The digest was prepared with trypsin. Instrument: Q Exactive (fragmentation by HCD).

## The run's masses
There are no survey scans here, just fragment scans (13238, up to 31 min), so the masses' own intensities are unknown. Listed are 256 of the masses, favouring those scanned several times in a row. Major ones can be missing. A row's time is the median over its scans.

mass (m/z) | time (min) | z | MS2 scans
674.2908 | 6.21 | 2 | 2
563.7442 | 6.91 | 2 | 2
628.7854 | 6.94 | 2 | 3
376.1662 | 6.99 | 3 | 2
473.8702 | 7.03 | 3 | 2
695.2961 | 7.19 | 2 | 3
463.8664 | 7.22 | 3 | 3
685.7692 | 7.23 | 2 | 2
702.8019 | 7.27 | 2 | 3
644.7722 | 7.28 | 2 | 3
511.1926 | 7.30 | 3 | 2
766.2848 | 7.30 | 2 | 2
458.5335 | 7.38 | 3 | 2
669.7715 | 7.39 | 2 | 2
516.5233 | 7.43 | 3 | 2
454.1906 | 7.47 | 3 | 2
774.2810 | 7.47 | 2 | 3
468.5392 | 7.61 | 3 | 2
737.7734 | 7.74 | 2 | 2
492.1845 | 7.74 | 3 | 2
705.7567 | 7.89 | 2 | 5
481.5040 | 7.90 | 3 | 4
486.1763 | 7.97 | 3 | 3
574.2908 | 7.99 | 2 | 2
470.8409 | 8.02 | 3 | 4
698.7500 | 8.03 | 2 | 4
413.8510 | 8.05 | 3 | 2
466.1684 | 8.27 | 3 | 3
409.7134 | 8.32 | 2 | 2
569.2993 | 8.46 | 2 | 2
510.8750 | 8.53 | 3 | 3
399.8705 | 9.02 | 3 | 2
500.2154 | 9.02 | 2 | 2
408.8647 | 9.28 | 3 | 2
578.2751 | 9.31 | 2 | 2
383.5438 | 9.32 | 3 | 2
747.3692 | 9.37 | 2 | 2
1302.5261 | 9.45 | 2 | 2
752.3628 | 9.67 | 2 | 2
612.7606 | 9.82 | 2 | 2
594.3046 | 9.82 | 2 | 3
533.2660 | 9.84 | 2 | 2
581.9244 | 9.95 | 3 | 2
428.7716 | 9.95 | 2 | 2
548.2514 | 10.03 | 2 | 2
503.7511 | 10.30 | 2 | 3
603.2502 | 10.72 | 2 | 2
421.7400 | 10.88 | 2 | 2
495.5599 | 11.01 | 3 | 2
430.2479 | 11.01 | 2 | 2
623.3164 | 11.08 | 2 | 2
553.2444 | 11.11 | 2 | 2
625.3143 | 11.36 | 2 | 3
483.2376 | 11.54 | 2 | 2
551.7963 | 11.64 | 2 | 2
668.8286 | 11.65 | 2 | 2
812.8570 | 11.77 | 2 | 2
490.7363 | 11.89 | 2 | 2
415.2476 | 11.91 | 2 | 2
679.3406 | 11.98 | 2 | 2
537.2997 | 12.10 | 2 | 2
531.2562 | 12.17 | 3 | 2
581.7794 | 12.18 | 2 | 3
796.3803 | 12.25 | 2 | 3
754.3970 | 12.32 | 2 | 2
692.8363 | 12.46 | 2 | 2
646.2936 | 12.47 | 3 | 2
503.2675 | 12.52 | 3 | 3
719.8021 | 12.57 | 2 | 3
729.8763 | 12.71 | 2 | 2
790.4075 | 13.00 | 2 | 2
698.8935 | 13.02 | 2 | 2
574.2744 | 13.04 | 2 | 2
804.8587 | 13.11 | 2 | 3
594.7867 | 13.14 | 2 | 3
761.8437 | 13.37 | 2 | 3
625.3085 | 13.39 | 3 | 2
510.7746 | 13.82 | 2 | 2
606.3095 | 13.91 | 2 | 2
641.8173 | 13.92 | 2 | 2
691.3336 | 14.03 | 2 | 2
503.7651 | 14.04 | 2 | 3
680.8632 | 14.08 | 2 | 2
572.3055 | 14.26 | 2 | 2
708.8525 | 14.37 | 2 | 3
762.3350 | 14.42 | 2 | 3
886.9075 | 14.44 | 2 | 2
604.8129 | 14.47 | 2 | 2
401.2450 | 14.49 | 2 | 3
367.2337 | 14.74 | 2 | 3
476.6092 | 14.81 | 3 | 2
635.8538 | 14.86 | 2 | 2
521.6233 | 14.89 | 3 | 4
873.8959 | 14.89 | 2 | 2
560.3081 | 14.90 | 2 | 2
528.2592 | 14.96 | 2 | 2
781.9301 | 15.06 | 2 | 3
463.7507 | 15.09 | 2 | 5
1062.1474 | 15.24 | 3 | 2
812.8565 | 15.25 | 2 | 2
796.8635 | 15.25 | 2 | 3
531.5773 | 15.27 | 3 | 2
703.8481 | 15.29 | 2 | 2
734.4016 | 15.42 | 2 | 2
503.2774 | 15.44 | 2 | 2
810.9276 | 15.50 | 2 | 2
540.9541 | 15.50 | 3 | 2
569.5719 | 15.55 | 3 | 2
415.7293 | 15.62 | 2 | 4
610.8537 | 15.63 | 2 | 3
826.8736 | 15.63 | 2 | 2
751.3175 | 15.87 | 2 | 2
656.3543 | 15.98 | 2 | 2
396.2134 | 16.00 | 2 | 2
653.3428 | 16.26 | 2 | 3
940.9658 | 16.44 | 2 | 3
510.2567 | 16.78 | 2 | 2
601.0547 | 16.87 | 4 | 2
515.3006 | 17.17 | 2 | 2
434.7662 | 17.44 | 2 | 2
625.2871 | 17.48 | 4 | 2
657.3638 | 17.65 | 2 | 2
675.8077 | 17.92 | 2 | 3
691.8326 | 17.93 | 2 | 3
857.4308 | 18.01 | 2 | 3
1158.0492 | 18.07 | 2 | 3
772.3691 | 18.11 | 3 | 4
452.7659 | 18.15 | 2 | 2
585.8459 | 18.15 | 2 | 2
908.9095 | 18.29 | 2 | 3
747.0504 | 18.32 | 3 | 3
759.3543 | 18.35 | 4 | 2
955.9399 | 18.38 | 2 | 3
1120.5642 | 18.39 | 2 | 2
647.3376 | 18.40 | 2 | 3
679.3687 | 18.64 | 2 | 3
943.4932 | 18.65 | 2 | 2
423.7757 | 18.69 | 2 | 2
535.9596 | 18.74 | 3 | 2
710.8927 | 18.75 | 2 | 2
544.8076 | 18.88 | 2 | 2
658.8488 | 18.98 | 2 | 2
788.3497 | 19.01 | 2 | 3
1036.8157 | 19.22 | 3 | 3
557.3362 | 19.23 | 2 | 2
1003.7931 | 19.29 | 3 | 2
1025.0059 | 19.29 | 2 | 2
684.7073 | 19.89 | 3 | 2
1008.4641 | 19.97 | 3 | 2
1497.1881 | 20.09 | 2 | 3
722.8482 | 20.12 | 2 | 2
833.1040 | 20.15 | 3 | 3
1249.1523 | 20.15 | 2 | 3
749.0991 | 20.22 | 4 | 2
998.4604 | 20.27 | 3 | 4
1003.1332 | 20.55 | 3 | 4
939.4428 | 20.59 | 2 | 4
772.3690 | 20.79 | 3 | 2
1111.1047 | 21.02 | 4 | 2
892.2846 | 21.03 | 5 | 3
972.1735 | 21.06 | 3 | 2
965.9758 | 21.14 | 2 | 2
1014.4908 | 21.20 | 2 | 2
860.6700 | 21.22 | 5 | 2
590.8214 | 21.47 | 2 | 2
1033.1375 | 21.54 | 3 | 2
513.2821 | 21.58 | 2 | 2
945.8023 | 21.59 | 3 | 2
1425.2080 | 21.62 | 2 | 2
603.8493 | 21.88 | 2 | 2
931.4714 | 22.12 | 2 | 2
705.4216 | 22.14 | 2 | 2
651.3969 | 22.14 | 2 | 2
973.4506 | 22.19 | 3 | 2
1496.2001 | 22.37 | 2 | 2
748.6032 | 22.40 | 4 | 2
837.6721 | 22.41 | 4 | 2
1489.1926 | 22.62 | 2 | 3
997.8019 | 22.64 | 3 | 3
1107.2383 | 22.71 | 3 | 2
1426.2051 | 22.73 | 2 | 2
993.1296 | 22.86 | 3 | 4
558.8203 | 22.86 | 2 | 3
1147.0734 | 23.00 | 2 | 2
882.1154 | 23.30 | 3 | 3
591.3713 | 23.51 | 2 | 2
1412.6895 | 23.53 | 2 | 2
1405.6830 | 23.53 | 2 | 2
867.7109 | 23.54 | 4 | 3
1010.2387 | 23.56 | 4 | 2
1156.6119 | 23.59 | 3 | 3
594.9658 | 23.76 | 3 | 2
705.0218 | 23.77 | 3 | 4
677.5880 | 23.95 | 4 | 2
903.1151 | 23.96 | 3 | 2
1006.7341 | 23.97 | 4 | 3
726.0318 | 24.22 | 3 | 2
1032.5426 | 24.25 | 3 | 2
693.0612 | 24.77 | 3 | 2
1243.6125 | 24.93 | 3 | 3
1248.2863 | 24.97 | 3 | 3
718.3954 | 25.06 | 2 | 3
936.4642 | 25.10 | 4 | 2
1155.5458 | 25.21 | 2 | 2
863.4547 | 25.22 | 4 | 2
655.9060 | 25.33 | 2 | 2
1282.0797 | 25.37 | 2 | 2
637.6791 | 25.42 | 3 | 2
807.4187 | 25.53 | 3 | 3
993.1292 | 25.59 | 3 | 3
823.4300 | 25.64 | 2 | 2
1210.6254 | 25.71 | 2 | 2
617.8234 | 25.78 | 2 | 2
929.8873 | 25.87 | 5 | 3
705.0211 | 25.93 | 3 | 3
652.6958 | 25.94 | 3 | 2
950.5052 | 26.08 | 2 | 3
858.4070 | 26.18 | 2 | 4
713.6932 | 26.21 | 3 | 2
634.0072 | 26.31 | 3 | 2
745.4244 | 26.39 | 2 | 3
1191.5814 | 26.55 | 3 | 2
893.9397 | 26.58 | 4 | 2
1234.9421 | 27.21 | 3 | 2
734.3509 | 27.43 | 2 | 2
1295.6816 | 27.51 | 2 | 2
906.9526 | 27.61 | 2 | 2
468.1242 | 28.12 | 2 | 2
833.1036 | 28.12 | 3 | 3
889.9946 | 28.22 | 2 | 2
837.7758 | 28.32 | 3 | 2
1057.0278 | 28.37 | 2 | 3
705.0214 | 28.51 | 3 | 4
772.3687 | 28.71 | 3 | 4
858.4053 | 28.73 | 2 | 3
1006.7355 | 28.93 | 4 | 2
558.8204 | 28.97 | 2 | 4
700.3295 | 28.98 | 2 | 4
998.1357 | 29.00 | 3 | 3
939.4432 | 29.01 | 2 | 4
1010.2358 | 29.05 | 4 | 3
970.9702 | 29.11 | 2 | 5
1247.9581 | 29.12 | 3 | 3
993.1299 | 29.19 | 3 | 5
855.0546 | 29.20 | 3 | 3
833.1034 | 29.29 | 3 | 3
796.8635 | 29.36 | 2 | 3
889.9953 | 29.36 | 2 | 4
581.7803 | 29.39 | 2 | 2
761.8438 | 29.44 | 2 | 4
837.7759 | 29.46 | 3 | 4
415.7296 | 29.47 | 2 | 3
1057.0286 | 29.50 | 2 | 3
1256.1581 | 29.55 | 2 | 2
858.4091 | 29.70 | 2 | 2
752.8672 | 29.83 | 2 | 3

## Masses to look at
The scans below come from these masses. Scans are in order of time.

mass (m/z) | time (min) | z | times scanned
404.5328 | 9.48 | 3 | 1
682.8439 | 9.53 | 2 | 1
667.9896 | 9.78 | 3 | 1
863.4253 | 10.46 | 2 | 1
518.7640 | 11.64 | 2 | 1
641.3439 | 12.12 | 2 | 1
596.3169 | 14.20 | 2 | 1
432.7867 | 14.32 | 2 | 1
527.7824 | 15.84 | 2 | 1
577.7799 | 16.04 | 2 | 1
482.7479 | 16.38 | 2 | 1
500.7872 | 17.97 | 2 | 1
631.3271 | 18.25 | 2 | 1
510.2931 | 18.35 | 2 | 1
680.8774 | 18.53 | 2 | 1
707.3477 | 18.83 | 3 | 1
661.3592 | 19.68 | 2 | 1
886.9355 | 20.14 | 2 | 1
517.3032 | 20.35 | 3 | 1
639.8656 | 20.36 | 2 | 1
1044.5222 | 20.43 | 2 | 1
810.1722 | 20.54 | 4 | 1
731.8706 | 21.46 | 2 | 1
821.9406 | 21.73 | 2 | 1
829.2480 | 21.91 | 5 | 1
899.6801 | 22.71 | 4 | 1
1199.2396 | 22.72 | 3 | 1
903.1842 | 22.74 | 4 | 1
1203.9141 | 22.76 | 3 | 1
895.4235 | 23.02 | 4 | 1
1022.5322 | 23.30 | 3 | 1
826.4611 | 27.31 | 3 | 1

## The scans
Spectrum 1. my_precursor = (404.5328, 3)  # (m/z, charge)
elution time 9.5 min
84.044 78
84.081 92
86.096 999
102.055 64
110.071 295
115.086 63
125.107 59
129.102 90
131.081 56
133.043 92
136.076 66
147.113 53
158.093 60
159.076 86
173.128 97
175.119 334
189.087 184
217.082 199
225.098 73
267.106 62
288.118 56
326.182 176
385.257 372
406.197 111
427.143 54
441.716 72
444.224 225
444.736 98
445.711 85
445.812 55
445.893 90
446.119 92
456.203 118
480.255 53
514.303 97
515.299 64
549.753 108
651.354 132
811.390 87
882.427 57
ID: LSEAC[+57.0215]HEPLR [0.99]
Peaks accounted for:
175.119	y1
385.257	y3
514.303	y4
651.354	y5
326.182	y5++
811.390	y6
406.197	y6++
882.427	y7
441.716	y7++
549.753	y9++
158.093	y1-NH3
173.128	a2
189.087	int(SE-CO)
217.082	int(SE)
288.118	int(SEA)
427.143	int(C[+57.0215]HE)
84.044	immonium E-H2O
86.096	immonium L/I
102.055	immonium E
110.071	immonium H
133.043	immonium C(cam)

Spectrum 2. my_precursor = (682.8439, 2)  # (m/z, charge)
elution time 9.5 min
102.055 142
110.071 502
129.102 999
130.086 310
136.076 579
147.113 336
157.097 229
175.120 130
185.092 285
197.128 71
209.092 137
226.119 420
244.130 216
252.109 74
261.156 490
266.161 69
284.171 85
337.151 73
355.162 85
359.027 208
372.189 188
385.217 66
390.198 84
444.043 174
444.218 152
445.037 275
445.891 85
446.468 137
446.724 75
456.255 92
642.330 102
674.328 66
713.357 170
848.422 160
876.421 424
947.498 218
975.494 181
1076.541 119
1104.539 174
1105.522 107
ID: QIRDEAYVENK [0.99]
Peaks accounted for:
147.113	y1
261.156	y2
390.198	y3
713.357	b6
876.421	b7
975.494	b8
1104.539	b9
129.102	y1-H2O
130.086	y1-NH3
244.130	y2-NH3
372.189	y3-H2O
1105.522	y9-H2O
848.422	a7
947.498	a8
1076.541	a9
674.328	p-NH3++
385.217	int(IRD)
102.055	immonium E
136.076	immonium Y

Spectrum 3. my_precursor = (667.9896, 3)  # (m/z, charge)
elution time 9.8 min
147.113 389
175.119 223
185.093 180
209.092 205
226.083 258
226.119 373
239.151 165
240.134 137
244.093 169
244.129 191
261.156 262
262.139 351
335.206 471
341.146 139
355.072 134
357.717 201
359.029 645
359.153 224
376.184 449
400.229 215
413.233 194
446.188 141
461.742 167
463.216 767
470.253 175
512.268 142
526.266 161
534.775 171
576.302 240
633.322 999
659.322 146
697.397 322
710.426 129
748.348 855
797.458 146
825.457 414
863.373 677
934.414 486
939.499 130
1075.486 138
ID: DKRPSIQNEADN[+0.9840]GLSNDK [0.99]
Peaks accounted for:
147.113	y1
262.139	y2
376.184	y3
463.216	y4
576.302	y5
633.322	y6
748.348	y7
863.373	y8
934.414	y9
244.129	b2
400.229	b3
697.397	b6
825.457	b7
413.233	b7++
939.499	b8
470.253	b8++
534.775	b9++
359.153	y3-NH3
446.188	y4-NH3
226.119	b2-H2O
461.742	b8-NH3++
526.266	b9-NH3++
797.458	a7
185.093	int(PS)
226.083	int(NE-H2O)
244.093	int(NE)

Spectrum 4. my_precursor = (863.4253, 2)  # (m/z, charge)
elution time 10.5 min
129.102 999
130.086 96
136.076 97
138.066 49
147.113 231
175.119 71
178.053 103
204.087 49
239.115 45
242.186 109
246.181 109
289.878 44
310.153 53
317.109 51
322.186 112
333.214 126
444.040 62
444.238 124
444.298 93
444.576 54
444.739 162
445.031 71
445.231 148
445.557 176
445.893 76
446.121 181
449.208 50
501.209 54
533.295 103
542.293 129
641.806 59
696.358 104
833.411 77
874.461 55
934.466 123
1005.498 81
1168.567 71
ID: LKSDNYATHYAESVK [0.99]
Peaks accounted for:
147.113	y1
246.181	y2
333.214	y3
533.295	y5
696.358	y6
833.411	y7
934.466	y8
1005.498	y9
1168.567	y10
641.806	y11++
242.186	b2
444.238	b4
129.102	y1-H2O
130.086	y1-NH3
445.231	y4-NH3
310.153	int(ATH)
317.109	int(SDN)
501.209	int(HYAE)
136.076	immonium Y

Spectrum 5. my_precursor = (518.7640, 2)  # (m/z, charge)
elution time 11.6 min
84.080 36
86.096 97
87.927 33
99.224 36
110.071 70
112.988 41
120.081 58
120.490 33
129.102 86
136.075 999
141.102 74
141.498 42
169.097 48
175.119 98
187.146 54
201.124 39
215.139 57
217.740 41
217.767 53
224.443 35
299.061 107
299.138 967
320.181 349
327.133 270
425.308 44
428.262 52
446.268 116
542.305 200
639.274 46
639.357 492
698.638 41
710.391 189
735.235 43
ID: YYAPGGPGVR [0.99]
Peaks accounted for:
175.119	y1
428.262	y4
542.305	y6
639.357	y7
320.181	y7++
710.391	y8
327.133	b2
299.138	a2
141.102	int(AP-CO)
169.097	int(AP)
136.075	immonium Y

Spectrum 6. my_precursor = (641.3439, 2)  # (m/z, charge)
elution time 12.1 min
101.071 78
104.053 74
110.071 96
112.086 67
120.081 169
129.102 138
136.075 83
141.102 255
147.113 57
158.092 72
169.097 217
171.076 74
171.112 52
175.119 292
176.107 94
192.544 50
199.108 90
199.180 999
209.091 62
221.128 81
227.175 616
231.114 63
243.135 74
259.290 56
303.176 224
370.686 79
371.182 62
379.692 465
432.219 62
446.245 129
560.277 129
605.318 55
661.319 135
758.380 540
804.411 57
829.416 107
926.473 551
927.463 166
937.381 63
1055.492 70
ID: LLEPAPTQEQR [0.99]
Peaks accounted for:
175.119	y1
303.176	y2
432.219	y3
560.277	y4
661.319	y5
758.380	y6
379.692	y6++
829.416	y7
926.473	y8
227.175	b2
158.092	y1-NH3
370.686	y6-H2O++
371.182	y6-NH3++
199.180	a2
141.102	int(PA-CO)
169.097	int(PA)
171.112	int(PT-CO)
199.108	int(PT)
243.135	int(LE)
101.071	immonium Q
112.086	immonium R-NH3

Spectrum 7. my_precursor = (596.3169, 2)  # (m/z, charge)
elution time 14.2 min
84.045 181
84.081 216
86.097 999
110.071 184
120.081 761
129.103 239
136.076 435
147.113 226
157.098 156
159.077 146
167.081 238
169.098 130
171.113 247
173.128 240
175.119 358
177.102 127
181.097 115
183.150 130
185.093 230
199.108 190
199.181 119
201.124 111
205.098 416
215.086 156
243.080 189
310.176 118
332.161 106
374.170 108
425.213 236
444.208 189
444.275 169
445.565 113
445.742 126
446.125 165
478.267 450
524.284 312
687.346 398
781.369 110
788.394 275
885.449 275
ID: IPSISTDPAYK [0.85]; else ISPISTDPAYK [0.05]
Peaks accounted for, assuming the first:
147.113	y1
310.176	y2
478.267	y4
781.369	y7
129.103	y1-H2O
183.150	a2
332.161	int(PAY)
84.081	immonium K-NH3
86.097	immonium L/I
136.076	immonium Y

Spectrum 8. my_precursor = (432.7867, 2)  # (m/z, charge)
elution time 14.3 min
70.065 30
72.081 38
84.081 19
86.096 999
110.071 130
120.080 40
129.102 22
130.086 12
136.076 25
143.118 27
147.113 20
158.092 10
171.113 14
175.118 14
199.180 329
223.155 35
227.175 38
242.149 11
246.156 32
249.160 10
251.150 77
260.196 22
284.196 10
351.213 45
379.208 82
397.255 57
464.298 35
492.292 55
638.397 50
ID: LLGAIHLK [0.99]
Peaks accounted for:
147.113	y1
260.196	y2
397.255	y3
638.397	y6
227.175	b2
284.196	b3
129.102	y1-H2O
130.086	y1-NH3
199.180	a2
143.118	int(LG-CO)
171.113	int(LG)
223.155	int(IH-CO)
242.149	int(LGA)
251.150	int(IH)
379.208	int(GAIH)
84.081	immonium K-NH3
86.096	immonium L/I
110.071	immonium H

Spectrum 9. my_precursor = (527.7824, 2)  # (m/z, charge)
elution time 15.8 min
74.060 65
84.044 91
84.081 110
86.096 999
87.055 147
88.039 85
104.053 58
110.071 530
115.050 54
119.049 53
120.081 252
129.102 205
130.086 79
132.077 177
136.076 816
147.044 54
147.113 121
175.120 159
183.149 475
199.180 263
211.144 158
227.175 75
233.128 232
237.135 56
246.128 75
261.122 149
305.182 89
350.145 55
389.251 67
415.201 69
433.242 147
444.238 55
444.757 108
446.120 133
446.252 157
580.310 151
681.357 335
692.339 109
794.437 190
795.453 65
ID: YPLTFGAGTK [0.99]
Peaks accounted for:
147.113	y1
305.182	y3
433.242	y5
580.310	y6
681.357	y7
794.437	y8
446.252	y9++
261.122	b2
129.102	y1-H2O
130.086	y1-NH3
233.128	a2
183.149	int(PL-CO)
211.144	int(PL)
74.060	immonium T
84.081	immonium K-NH3
86.096	immonium L/I
120.081	immonium F
136.076	immonium Y

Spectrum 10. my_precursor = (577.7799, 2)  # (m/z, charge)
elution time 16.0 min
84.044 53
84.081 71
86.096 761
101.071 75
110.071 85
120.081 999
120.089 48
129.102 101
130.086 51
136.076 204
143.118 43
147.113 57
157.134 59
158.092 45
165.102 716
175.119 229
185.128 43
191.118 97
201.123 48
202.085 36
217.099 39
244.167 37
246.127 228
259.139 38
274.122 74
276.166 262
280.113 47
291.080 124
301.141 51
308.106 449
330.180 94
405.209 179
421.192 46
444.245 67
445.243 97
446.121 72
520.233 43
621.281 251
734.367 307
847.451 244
ID: FC[+57.0215]IITDETR [0.99]
Peaks accounted for:
175.119	y1
276.166	y2
405.209	y3
520.233	y4
621.281	y5
734.367	y6
847.451	y7
308.106	b2
421.192	b3
158.092	y1-NH3
259.139	y2-NH3
280.113	a2
246.127	int(C[+57.0215]I-CO)
274.122	int(C[+57.0215]I)
84.044	immonium E-H2O
86.096	immonium L/I
120.081	immonium F

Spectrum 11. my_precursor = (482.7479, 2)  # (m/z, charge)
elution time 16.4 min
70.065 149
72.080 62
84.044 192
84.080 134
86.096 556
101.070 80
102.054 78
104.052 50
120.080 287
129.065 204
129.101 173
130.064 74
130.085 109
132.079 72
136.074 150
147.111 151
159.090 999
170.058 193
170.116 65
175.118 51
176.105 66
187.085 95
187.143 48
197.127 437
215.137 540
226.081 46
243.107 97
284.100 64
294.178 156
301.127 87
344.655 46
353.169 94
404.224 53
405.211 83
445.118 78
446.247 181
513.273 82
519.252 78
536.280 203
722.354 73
ID: EIWNQFK [0.95]
Peaks accounted for:
147.111	y1
294.178	y2
536.280	y4
722.354	y5
129.101	y1-H2O
130.085	y1-NH3
405.211	y3-NH3
519.252	y4-NH3
353.169	y5-NH3++
102.054	a1
215.137	a2
243.107	int(NQ)
301.127	int(WN)
84.044	immonium E-H2O
84.080	immonium K-NH3
86.096	immonium L/I
101.070	immonium Q
120.080	immonium F
159.090	immonium W

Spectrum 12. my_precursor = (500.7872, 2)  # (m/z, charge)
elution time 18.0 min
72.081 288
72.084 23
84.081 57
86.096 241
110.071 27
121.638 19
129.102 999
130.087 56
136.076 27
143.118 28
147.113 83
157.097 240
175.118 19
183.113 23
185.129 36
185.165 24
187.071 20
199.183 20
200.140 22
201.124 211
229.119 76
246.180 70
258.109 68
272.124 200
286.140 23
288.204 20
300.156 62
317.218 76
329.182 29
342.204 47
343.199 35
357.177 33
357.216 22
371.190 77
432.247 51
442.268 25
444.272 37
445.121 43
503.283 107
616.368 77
ID: GVDILADAVK [0.99]
Peaks accounted for:
147.113	y1
246.180	y2
317.218	y3
432.247	y4
503.283	y5
616.368	y6
157.097	b2
272.124	b3
130.087	y1-NH3
129.102	a2
185.129	int(LA)
187.071	int(AD)
201.124	int(DI-CO)
229.119	int(DI)
258.109	int(ADA)
286.140	int(DAV)
300.156	int(LAD)
342.204	int(DIL)
357.177	int(ADAV)
371.190	int(LADA)
72.081	immonium V
84.081	immonium K-NH3
86.096	immonium L/I

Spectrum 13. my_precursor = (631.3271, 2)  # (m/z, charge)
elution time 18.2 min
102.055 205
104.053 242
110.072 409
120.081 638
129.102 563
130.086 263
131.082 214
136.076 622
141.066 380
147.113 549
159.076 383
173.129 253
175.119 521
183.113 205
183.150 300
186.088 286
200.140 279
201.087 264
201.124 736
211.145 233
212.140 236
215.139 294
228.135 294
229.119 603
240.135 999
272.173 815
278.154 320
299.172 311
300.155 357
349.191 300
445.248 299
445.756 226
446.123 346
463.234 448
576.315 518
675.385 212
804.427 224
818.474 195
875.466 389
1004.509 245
ID: GTVEAEVLNAMK [0.99]
Peaks accounted for:
147.113	y1
278.154	y2
349.191	y3
463.234	y4
576.315	y5
675.385	y6
804.427	y7
875.466	y8
1004.509	y9
159.076	b2
129.102	y1-H2O
130.086	y1-NH3
141.066	b2-H2O
240.135	b3-H2O
131.082	a2
299.172	int(LNA)
300.155	int(VEA)
102.055	immonium E
104.053	immonium M

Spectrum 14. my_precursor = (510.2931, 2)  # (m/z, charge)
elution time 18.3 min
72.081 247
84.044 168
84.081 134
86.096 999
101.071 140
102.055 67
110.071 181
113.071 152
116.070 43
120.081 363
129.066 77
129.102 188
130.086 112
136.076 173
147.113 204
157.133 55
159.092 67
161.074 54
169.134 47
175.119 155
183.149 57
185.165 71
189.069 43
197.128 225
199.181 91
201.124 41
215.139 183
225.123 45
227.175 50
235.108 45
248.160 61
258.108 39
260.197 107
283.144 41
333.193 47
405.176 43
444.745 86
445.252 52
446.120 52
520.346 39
ID: EIQEFILK [0.55]
Peaks accounted for:
147.113	y1
260.197	y2
520.346	y4
129.102	y1-H2O
130.086	y1-NH3
225.123	b2-H2O
102.055	a1
215.139	a2
199.181	int(IL-CO)
227.175	int(IL)
258.108	int(QE)
405.176	int(QEF)
84.044	immonium E-H2O
84.081	immonium K-NH3
86.096	immonium L/I
101.071	immonium Q
120.081	immonium F

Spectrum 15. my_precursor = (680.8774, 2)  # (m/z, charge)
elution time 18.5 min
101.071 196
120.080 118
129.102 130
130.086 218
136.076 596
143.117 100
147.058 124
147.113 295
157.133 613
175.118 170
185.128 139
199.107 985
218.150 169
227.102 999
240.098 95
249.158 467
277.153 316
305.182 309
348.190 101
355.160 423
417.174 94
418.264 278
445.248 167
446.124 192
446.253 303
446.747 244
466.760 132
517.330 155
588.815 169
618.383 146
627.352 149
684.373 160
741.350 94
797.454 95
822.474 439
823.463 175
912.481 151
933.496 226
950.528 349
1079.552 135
ID: ALPEQGFTVLSAK [0.99]
Peaks accounted for:
147.113	y1
218.150	y2
305.182	y3
418.264	y4
517.330	y5
618.383	y6
822.474	y8
950.528	y9
588.815	y11++
185.128	b2
129.102	y1-H2O
130.086	y1-NH3
933.496	y9-NH3
466.760	y9-H2O++
157.133	a2
348.190	int(FTV)
355.160	int(PEQ)
101.071	immonium Q
120.080	immonium F

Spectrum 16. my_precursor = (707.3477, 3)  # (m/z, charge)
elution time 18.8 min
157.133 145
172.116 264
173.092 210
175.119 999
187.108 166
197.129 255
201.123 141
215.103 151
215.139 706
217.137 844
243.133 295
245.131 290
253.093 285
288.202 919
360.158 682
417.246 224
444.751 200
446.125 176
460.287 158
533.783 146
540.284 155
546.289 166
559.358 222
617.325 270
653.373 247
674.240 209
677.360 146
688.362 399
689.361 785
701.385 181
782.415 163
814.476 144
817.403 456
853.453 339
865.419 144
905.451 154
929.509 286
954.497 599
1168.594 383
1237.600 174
ID: ELVGAEHFYSGIEAGE[+14.0157]LER [0.30]
Peaks accounted for:
175.119	y1
417.246	y3
617.325	y5
688.362	y6
817.403	y7
1237.600	y11
243.133	b2
865.419	b8-H2O
215.139	a2

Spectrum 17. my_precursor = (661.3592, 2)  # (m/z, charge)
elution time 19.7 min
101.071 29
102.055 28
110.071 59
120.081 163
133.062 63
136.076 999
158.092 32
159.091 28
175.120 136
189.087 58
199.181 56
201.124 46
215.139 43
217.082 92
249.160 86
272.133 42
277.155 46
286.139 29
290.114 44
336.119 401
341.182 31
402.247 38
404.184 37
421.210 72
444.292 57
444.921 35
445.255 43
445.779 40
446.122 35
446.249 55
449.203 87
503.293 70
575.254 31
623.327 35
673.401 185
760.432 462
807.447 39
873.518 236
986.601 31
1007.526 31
ID: GDYLISGITLNR [0.99]
Peaks accounted for:
175.120	y1
402.247	y3
503.293	y4
673.401	y6
760.432	y7
873.518	y8
986.601	y9
336.119	b3
449.203	b4
158.092	y1-NH3
272.133	y2-NH3
421.210	a4
201.124	int(IS)
215.139	int(IT)
249.160	int(YL-CO)
277.155	int(YL)
136.076	immonium Y

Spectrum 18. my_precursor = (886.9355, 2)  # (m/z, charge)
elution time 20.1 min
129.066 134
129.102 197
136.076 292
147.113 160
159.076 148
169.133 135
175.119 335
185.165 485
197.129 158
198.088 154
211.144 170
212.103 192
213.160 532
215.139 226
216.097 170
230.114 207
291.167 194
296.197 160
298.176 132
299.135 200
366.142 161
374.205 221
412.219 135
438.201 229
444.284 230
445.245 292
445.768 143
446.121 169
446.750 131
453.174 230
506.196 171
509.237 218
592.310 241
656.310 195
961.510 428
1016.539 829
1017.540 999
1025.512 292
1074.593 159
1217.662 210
ID: GAGTNSFIGGAALFAM[+15.9949]SGK [0.85]
Peaks accounted for:
147.113	y1
291.167	y3
438.201	y4
509.237	y5
656.310	y6
1025.512	y11
129.066	b2
129.102	y1-H2O
374.205	y4-CH4SO
592.310	y6-CH4SO
961.510	y11-CH4SO
1074.593	y12-CH4SO

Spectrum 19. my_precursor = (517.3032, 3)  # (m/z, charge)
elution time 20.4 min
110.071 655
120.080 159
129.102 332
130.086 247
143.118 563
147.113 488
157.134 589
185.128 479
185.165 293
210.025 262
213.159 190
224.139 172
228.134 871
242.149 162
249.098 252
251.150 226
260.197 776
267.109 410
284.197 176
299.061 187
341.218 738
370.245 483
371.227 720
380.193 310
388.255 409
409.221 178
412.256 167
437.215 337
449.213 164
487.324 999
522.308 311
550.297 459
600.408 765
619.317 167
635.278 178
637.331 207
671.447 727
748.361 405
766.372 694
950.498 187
ID: GIEHLSELALVQLK [0.99]
Peaks accounted for:
147.113	y1
260.197	y2
388.255	y3
487.324	y4
600.408	y5
671.447	y6
437.215	b4
550.297	b5
637.331	b6
766.372	b7
950.498	b9
129.102	y1-H2O
130.086	y1-NH3
370.245	y3-H2O
371.227	y3-NH3
619.317	b6-H2O
748.361	b7-H2O
143.118	a2
409.221	a4
157.134	int(LA-CO)
185.128	int(LA)
185.165	int(LV-CO)
213.159	int(LV)
228.134	int(VQ)
242.149	int(QL)
249.098	int(EH-H2O)
251.150	int(HL)
267.109	int(EH)
284.197	int(ALV)
341.218	int(LVQ)
380.193	int(IEH)
412.256	int(ALVQ)
110.071	immonium H

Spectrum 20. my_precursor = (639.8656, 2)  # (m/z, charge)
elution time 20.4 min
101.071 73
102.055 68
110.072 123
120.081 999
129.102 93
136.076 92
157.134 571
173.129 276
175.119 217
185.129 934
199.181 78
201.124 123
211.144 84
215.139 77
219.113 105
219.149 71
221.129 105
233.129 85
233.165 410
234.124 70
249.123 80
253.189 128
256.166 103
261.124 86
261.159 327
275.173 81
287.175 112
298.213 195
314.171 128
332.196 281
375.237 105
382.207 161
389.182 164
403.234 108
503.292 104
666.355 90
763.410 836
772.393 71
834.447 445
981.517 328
ID: LALFAPYQVTR [0.99]
Peaks accounted for:
175.119	y1
375.237	y3
503.292	y4
666.355	y5
763.410	y6
382.207	y6++
834.447	y7
981.517	y8
185.129	b2
298.213	b3
157.134	a2
173.129	int(VT-CO)
201.124	int(VT)
219.113	int(FA)
233.129	int(PY-CO)
233.165	int(LF-CO)
261.124	int(PY)
261.159	int(LF)
332.196	int(ALF)
389.182	int(PYQ)
403.234	int(ALFA)
101.071	immonium Q
120.081	immonium F
136.076	immonium Y

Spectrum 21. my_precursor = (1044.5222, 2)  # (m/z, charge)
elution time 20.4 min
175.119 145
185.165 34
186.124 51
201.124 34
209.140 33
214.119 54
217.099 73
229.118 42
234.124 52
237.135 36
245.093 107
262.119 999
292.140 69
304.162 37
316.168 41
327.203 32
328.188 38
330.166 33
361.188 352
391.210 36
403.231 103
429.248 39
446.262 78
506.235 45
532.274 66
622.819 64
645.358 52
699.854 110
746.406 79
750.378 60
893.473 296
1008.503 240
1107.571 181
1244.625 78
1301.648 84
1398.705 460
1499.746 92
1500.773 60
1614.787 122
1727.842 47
ID: FNVIDTPGHVDFTIEVER [0.99]
Peaks accounted for:
175.119	y1
304.162	y2
403.231	y3
532.274	y4
645.358	y5
746.406	y6
893.473	y7
1008.503	y8
1107.571	y9
1244.625	y10
622.819	y10++
1301.648	y11
1398.705	y12
699.854	y12++
1499.746	y13
750.378	y13++
1614.787	y14
262.119	b2
361.188	b3
245.093	b2-NH3
234.124	a2
186.124	int(NV-CO)
201.124	int(ID-CO)
209.140	int(HV-CO)
214.119	int(NV)
229.118	int(ID)
237.135	int(HV)
292.140	int(PGH)
327.203	int(NVI)
328.188	int(VID)
330.166	int(IDT)
391.210	int(PGHV)
506.235	int(PGHVD)

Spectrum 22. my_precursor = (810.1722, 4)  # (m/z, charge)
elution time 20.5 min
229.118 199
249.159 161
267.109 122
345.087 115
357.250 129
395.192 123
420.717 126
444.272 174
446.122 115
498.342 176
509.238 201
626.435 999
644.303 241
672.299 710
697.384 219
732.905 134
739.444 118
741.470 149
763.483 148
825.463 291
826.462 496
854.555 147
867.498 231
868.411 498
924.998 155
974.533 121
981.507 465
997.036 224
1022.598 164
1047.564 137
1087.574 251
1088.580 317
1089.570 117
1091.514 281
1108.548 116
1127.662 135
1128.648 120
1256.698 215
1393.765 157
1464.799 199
ID: LEEHYPVLYTGSN[+0.9840]GLVAHEC[+57.0215]ILDLRPLK [0.98]
Peaks accounted for:
357.250	y3
626.435	y5
741.470	y6
854.555	y7
1127.662	y9
1256.698	y10
1393.765	y11
697.384	y11++
1464.799	y12
732.905	y12++
867.498	y15++
924.998	y16++
997.036	y18++
1047.564	y19++
509.238	b4
672.299	b5
868.411	b7
981.507	b8
644.303	a5
229.118	int(LD)
267.109	int(EH)

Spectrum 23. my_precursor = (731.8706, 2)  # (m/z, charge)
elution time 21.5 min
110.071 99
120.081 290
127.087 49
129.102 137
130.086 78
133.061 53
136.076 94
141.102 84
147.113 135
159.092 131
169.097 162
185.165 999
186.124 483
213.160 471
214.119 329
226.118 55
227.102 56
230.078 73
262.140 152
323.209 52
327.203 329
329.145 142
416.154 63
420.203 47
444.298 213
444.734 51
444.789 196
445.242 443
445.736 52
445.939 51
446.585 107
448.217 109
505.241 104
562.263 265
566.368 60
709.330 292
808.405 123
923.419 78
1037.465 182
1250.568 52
ID: LVNVNDAFGGWE[+14.0157]K [0.75]; else LVNVND[+14.0157]AFGGWEK [0.05]
Peaks accounted for, assuming the first:
147.113	y1
808.405	y7
923.419	y8
1037.465	y9
1250.568	y11
213.160	b2
327.203	b3
129.102	y1-H2O
130.086	y1-NH3
185.165	a2
186.124	int(VN-CO)
214.119	int(VN)
230.078	int(ND)
329.145	int(VND)
120.081	immonium F
159.092	immonium W

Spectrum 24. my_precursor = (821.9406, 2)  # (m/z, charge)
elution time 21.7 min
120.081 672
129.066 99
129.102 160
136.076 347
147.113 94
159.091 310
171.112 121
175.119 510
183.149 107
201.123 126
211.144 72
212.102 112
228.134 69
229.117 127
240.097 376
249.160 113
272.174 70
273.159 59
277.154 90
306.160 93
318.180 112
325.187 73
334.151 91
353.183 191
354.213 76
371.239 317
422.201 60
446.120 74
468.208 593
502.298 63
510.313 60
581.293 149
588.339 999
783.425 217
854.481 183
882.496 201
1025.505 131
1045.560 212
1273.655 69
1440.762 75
ID: [-17.0265]-QQLDLYVC[+57.0215]LRPVR [0.99]
Peaks accounted for:
175.119	y1
371.239	y3
588.339	y9++
240.097	b2
353.183	b3
468.208	b4
581.293	b5
354.213	y3-NH3
510.313	y4-NH3
783.425	y6-NH3
882.496	y7-NH3
1045.560	y8-NH3
212.102	a2
325.187	a3
201.123	int(LD-CO)
229.117	int(LD)
249.160	int(LY-CO)
277.154	int(LY)
136.076	immonium Y

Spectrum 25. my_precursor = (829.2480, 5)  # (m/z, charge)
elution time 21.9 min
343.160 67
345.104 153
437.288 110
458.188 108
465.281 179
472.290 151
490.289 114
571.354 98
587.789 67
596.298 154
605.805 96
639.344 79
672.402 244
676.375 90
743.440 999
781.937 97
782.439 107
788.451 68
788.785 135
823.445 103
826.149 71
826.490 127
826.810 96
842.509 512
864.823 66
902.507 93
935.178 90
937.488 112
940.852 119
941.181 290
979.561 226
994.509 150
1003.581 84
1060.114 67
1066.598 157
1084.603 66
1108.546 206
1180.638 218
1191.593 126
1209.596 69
ID: SFKLYLNSLNQTAFADTASLEATLRTDLSAAAGKPVTVR as its M+1 isotope [0.60]
Peaks accounted for:
571.354	y5
639.344	b5
1066.598	b9
1180.638	b10

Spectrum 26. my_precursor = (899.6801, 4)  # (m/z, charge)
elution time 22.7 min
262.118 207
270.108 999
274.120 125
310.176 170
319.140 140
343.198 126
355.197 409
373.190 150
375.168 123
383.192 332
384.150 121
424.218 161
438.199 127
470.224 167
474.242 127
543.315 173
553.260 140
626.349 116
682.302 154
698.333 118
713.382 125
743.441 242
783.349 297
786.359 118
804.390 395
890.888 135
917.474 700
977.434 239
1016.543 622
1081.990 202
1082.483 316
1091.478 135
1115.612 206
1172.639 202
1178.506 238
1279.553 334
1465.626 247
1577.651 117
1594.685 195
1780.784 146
ID: KDVSLTC[+57.0215]LVVGFNPGDISVEWTSNGHTEENYK [0.99]
Peaks accounted for:
310.176	y2
424.218	y3
553.260	y4
682.302	y5
783.349	y6
977.434	y8
1091.478	y9
1178.506	y10
1279.553	y11
1465.626	y12
1594.685	y13
1780.784	y15
890.888	y15++
1081.990	y19++
343.198	b3
543.315	b5
804.390	b7
917.474	b8
1016.543	b9
1115.612	b10
1172.639	b11
1577.651	y13-NH3
626.349	b6-H2O
262.118	int(FN)
270.108	int(PGD)
274.120	int(C[+57.0215]L)
319.140	int(GFN)
373.190	int(C[+57.0215]LV)
375.168	int(LTC[+57.0215])
383.192	int(PGDI)
384.150	int(NPGD)
470.224	int(PGDIS)
1082.483	y19++ iso1

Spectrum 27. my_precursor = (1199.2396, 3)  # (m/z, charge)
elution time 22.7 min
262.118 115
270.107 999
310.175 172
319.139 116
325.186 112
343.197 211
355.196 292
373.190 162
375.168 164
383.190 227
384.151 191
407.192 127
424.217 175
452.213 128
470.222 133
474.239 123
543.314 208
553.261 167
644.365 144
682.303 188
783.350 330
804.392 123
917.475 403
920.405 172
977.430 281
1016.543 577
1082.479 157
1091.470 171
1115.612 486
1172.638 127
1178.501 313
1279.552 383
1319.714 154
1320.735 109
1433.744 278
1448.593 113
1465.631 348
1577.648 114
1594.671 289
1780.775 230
Same neutral mass as scan 26, in a different charge state and at about the same time. The peaks in common include that scan's y6, y8, y9, y10, y11, y12, y13 and y15.
ID: KDVSLTC[+57.0215]LVVGFNPGDISVEWTSNGHTEENYK [0.99]
Peaks accounted for:
310.175	y2
424.217	y3
553.261	y4
682.303	y5
783.350	y6
920.405	y7
977.430	y8
1091.470	y9
1178.501	y10
1279.552	y11
1465.631	y12
1594.671	y13
1780.775	y15
343.197	b3
543.314	b5
644.365	b6
804.392	b7
917.475	b8
1016.543	b9
1115.612	b10
1172.638	b11
1433.744	b13
407.192	y3-NH3
1448.593	y12-NH3
1577.648	y13-NH3
325.186	b3-H2O
262.118	int(FN)
270.107	int(PGD)
319.139	int(GFN)
373.190	int(C[+57.0215]LV)
375.168	int(LTC[+57.0215])
383.190	int(PGDI)
384.151	int(NPGD)
470.222	int(PGDIS)
474.239	int(TC[+57.0215]LV)

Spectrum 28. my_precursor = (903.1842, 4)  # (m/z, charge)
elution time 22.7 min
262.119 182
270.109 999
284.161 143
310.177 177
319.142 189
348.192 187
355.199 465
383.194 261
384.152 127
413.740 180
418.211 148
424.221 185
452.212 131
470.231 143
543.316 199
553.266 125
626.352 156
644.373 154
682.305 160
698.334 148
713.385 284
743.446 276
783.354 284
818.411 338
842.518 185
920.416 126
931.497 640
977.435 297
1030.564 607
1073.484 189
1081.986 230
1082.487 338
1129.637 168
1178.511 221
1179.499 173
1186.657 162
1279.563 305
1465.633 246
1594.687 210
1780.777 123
Compared with scan 27, this peptide measures about 14.01 Da heavier. Recurring here: scan 27's y6, y7, y8, y10, y11, y12, y13 and y15. Shifted by that mass: scan 27's b7 to 818.411, b8 to 931.497, b9 to 1030.564, b10 to 1129.637, b11 to 1186.657.
ID: KDVSLTC[+71.0371]LVVGFNPGDISVEWTSNGHTEENYK [0.90]
Peaks accounted for:
310.177	y2
424.221	y3
553.266	y4
682.305	y5
783.354	y6
920.416	y7
977.435	y8
1178.511	y10
1279.563	y11
1465.633	y12
1594.687	y13
1780.777	y15
1081.986	y19++
543.316	b5
644.373	b6
818.411	b7
931.497	b8
1030.564	b9
1129.637	b10
1186.657	b11
626.352	b6-H2O
262.119	int(FN)
270.109	int(PGD)
319.142	int(GFN)
383.194	int(PGDI)
384.152	int(NPGD)
418.211	int(VGFN)
1082.487	y19++ iso1

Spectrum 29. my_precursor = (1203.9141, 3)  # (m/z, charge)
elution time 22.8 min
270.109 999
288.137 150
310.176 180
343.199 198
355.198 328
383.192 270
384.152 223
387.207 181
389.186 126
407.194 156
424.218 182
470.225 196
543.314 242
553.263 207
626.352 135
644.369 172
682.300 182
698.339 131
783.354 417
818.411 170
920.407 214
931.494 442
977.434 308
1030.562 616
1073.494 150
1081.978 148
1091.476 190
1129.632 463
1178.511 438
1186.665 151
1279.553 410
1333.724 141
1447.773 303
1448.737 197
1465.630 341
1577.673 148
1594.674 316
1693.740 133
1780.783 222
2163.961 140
The same neutral mass as scan 28, in a different charge state and at about the same time. Recurring here: that scan's y7, y8, y10, y11, y12, y13, y15 and y19++.
ID: KDVSLTC[+71.0371]LVVGFNPGDISVEWTSNGHTEENYK [0.90]
Peaks accounted for:
310.176	y2
424.218	y3
553.263	y4
682.300	y5
783.354	y6
920.407	y7
977.434	y8
1091.476	y9
1178.511	y10
1279.553	y11
1465.630	y12
1594.674	y13
1693.740	y14
1780.783	y15
1081.978	y19++
343.199	b3
543.314	b5
644.369	b6
818.411	b7
931.494	b8
1030.562	b9
1129.632	b10
1186.665	b11
1333.724	b12
1447.773	b13
407.194	y3-NH3
1577.673	y13-NH3
626.352	b6-H2O
270.109	int(PGD)
288.137	int(C[+71.0371]L)
383.192	int(PGDI)
384.152	int(NPGD)
387.207	int(C[+71.0371]LV)
389.186	int(LTC[+71.0371])
470.225	int(PGDIS)

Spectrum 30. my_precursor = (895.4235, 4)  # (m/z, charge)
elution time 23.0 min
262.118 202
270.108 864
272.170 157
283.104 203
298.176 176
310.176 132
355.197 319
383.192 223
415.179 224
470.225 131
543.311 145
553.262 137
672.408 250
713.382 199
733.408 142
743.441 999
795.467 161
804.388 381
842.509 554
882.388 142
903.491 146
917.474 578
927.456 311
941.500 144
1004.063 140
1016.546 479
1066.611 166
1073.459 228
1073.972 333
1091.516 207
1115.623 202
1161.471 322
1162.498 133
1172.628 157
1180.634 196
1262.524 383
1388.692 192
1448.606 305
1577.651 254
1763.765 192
ID: KDVSLTC[+57.0215]LVVGFNPGDISVEWTSN[-17.0265]GHTEENYK [0.35]
Peaks accounted for:
310.176	y2
553.262	y4
1161.471	y10
1262.524	y11
1448.606	y12
1577.651	y13
1763.765	y15
882.388	y15++
1073.459	y19++
543.311	b5
804.388	b7
917.474	b8
1016.546	b9
1115.623	b10
1172.628	b11
270.108	int(PGD)
383.192	int(PGDI)
470.225	int(PGDIS)

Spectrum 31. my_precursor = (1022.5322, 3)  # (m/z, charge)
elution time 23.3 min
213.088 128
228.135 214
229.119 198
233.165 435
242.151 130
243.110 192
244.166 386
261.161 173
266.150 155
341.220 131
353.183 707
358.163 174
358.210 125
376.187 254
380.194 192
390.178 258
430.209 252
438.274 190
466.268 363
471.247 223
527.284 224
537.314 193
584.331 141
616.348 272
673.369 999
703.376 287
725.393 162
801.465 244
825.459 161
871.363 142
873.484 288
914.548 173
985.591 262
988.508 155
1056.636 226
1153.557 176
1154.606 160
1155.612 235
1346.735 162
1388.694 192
ID: LFDYDETIRPDTTLESLAALKPAFNPK [0.90]
Peaks accounted for:
244.166	y2
358.210	y3
673.369	y6
801.465	y7
914.548	y8
985.591	y9
261.161	b2
376.187	b3
1153.557	b9
233.165	a2
430.209	int(PAFN)

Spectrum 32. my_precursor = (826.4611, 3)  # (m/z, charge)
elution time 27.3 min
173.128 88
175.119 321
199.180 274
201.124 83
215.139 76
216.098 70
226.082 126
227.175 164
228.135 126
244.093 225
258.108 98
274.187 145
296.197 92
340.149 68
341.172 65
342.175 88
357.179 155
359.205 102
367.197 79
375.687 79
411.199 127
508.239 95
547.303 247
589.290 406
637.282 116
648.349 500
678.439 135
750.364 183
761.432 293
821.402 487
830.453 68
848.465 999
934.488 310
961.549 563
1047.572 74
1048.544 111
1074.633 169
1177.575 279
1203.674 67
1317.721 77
ID: LLPPPSEELALNELLSLTC[+57.0215]LVR [0.98]
Peaks accounted for:
175.119	y1
274.187	y2
547.303	y4
648.349	y5
761.432	y6
848.465	y7
961.549	y8
1074.633	y9
1203.674	y10
1317.721	y11
227.175	b2
1047.572	b10
830.453	y7-H2O
199.180	a2
173.128	int(LS-CO)
201.124	int(LS)
215.139	int(LT)
216.098	int(NE-CO)
226.082	int(NE-H2O)
228.135	int(LN)
244.093	int(NE)
357.179	int(LNE)
508.239	int(PPPSE)
637.282	int(PPPSEE)

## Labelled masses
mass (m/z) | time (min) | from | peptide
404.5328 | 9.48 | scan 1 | LSEAC[+57.0215]HEPLR
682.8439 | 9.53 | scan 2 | QIRDEAYVENK
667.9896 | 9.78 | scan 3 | DKRPSIQNEADN[+0.9840]GLSNDK
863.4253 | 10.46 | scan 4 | LKSDNYATHYAESVK
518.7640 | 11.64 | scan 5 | YYAPGGPGVR
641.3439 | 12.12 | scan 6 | LLEPAPTQEQR
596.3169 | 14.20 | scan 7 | IPSISTDPAYK
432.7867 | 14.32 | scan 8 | LLGAIHLK
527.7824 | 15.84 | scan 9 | YPLTFGAGTK
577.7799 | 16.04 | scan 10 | FC[+57.0215]IITDETR
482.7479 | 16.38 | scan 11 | EIWNQFK
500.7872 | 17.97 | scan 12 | GVDILADAVK
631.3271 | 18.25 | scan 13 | GTVEAEVLNAMK
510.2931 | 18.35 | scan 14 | EIQEFILK (uncertain)
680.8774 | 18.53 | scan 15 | ALPEQGFTVLSAK
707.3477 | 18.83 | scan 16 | ELVGAEHFYSGIEAGE[+14.0157]LER (only a guess)
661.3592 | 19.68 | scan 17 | GDYLISGITLNR
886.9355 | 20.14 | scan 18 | GAGTNSFIGGAALFAM[+15.9949]SGK
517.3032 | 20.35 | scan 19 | GIEHLSELALVQLK
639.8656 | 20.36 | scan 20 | LALFAPYQVTR
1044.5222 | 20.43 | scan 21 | FNVIDTPGHVDFTIEVER
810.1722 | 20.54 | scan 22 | LEEHYPVLYTGSN[+0.9840]GLVAHEC[+57.0215]ILDLRPLK
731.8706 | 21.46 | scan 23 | LVNVNDAFGGWE[+14.0157]K (uncertain)
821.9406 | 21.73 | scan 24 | [-17.0265]-QQLDLYVC[+57.0215]LRPVR
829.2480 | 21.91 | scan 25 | SFKLYLNSLNQTAFADTASLEATLRTDLSAAAGKPVTVR as its M+1 isotope (uncertain)
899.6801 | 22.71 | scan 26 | KDVSLTC[+57.0215]LVVGFNPGDISVEWTSNGHTEENYK
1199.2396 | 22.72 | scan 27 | KDVSLTC[+57.0215]LVVGFNPGDISVEWTSNGHTEENYK
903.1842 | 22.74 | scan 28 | KDVSLTC[+71.0371]LVVGFNPGDISVEWTSNGHTEENYK
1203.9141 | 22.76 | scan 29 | KDVSLTC[+71.0371]LVVGFNPGDISVEWTSNGHTEENYK
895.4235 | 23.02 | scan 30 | KDVSLTC[+57.0215]LVVGFNPGDISVEWTSN[-17.0265]GHTEENYK (only a guess)
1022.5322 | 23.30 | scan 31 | LFDYDETIRPDTTLESLAALKPAFNPK
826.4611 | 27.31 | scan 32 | LLPPPSEELALNELLSLTC[+57.0215]LVR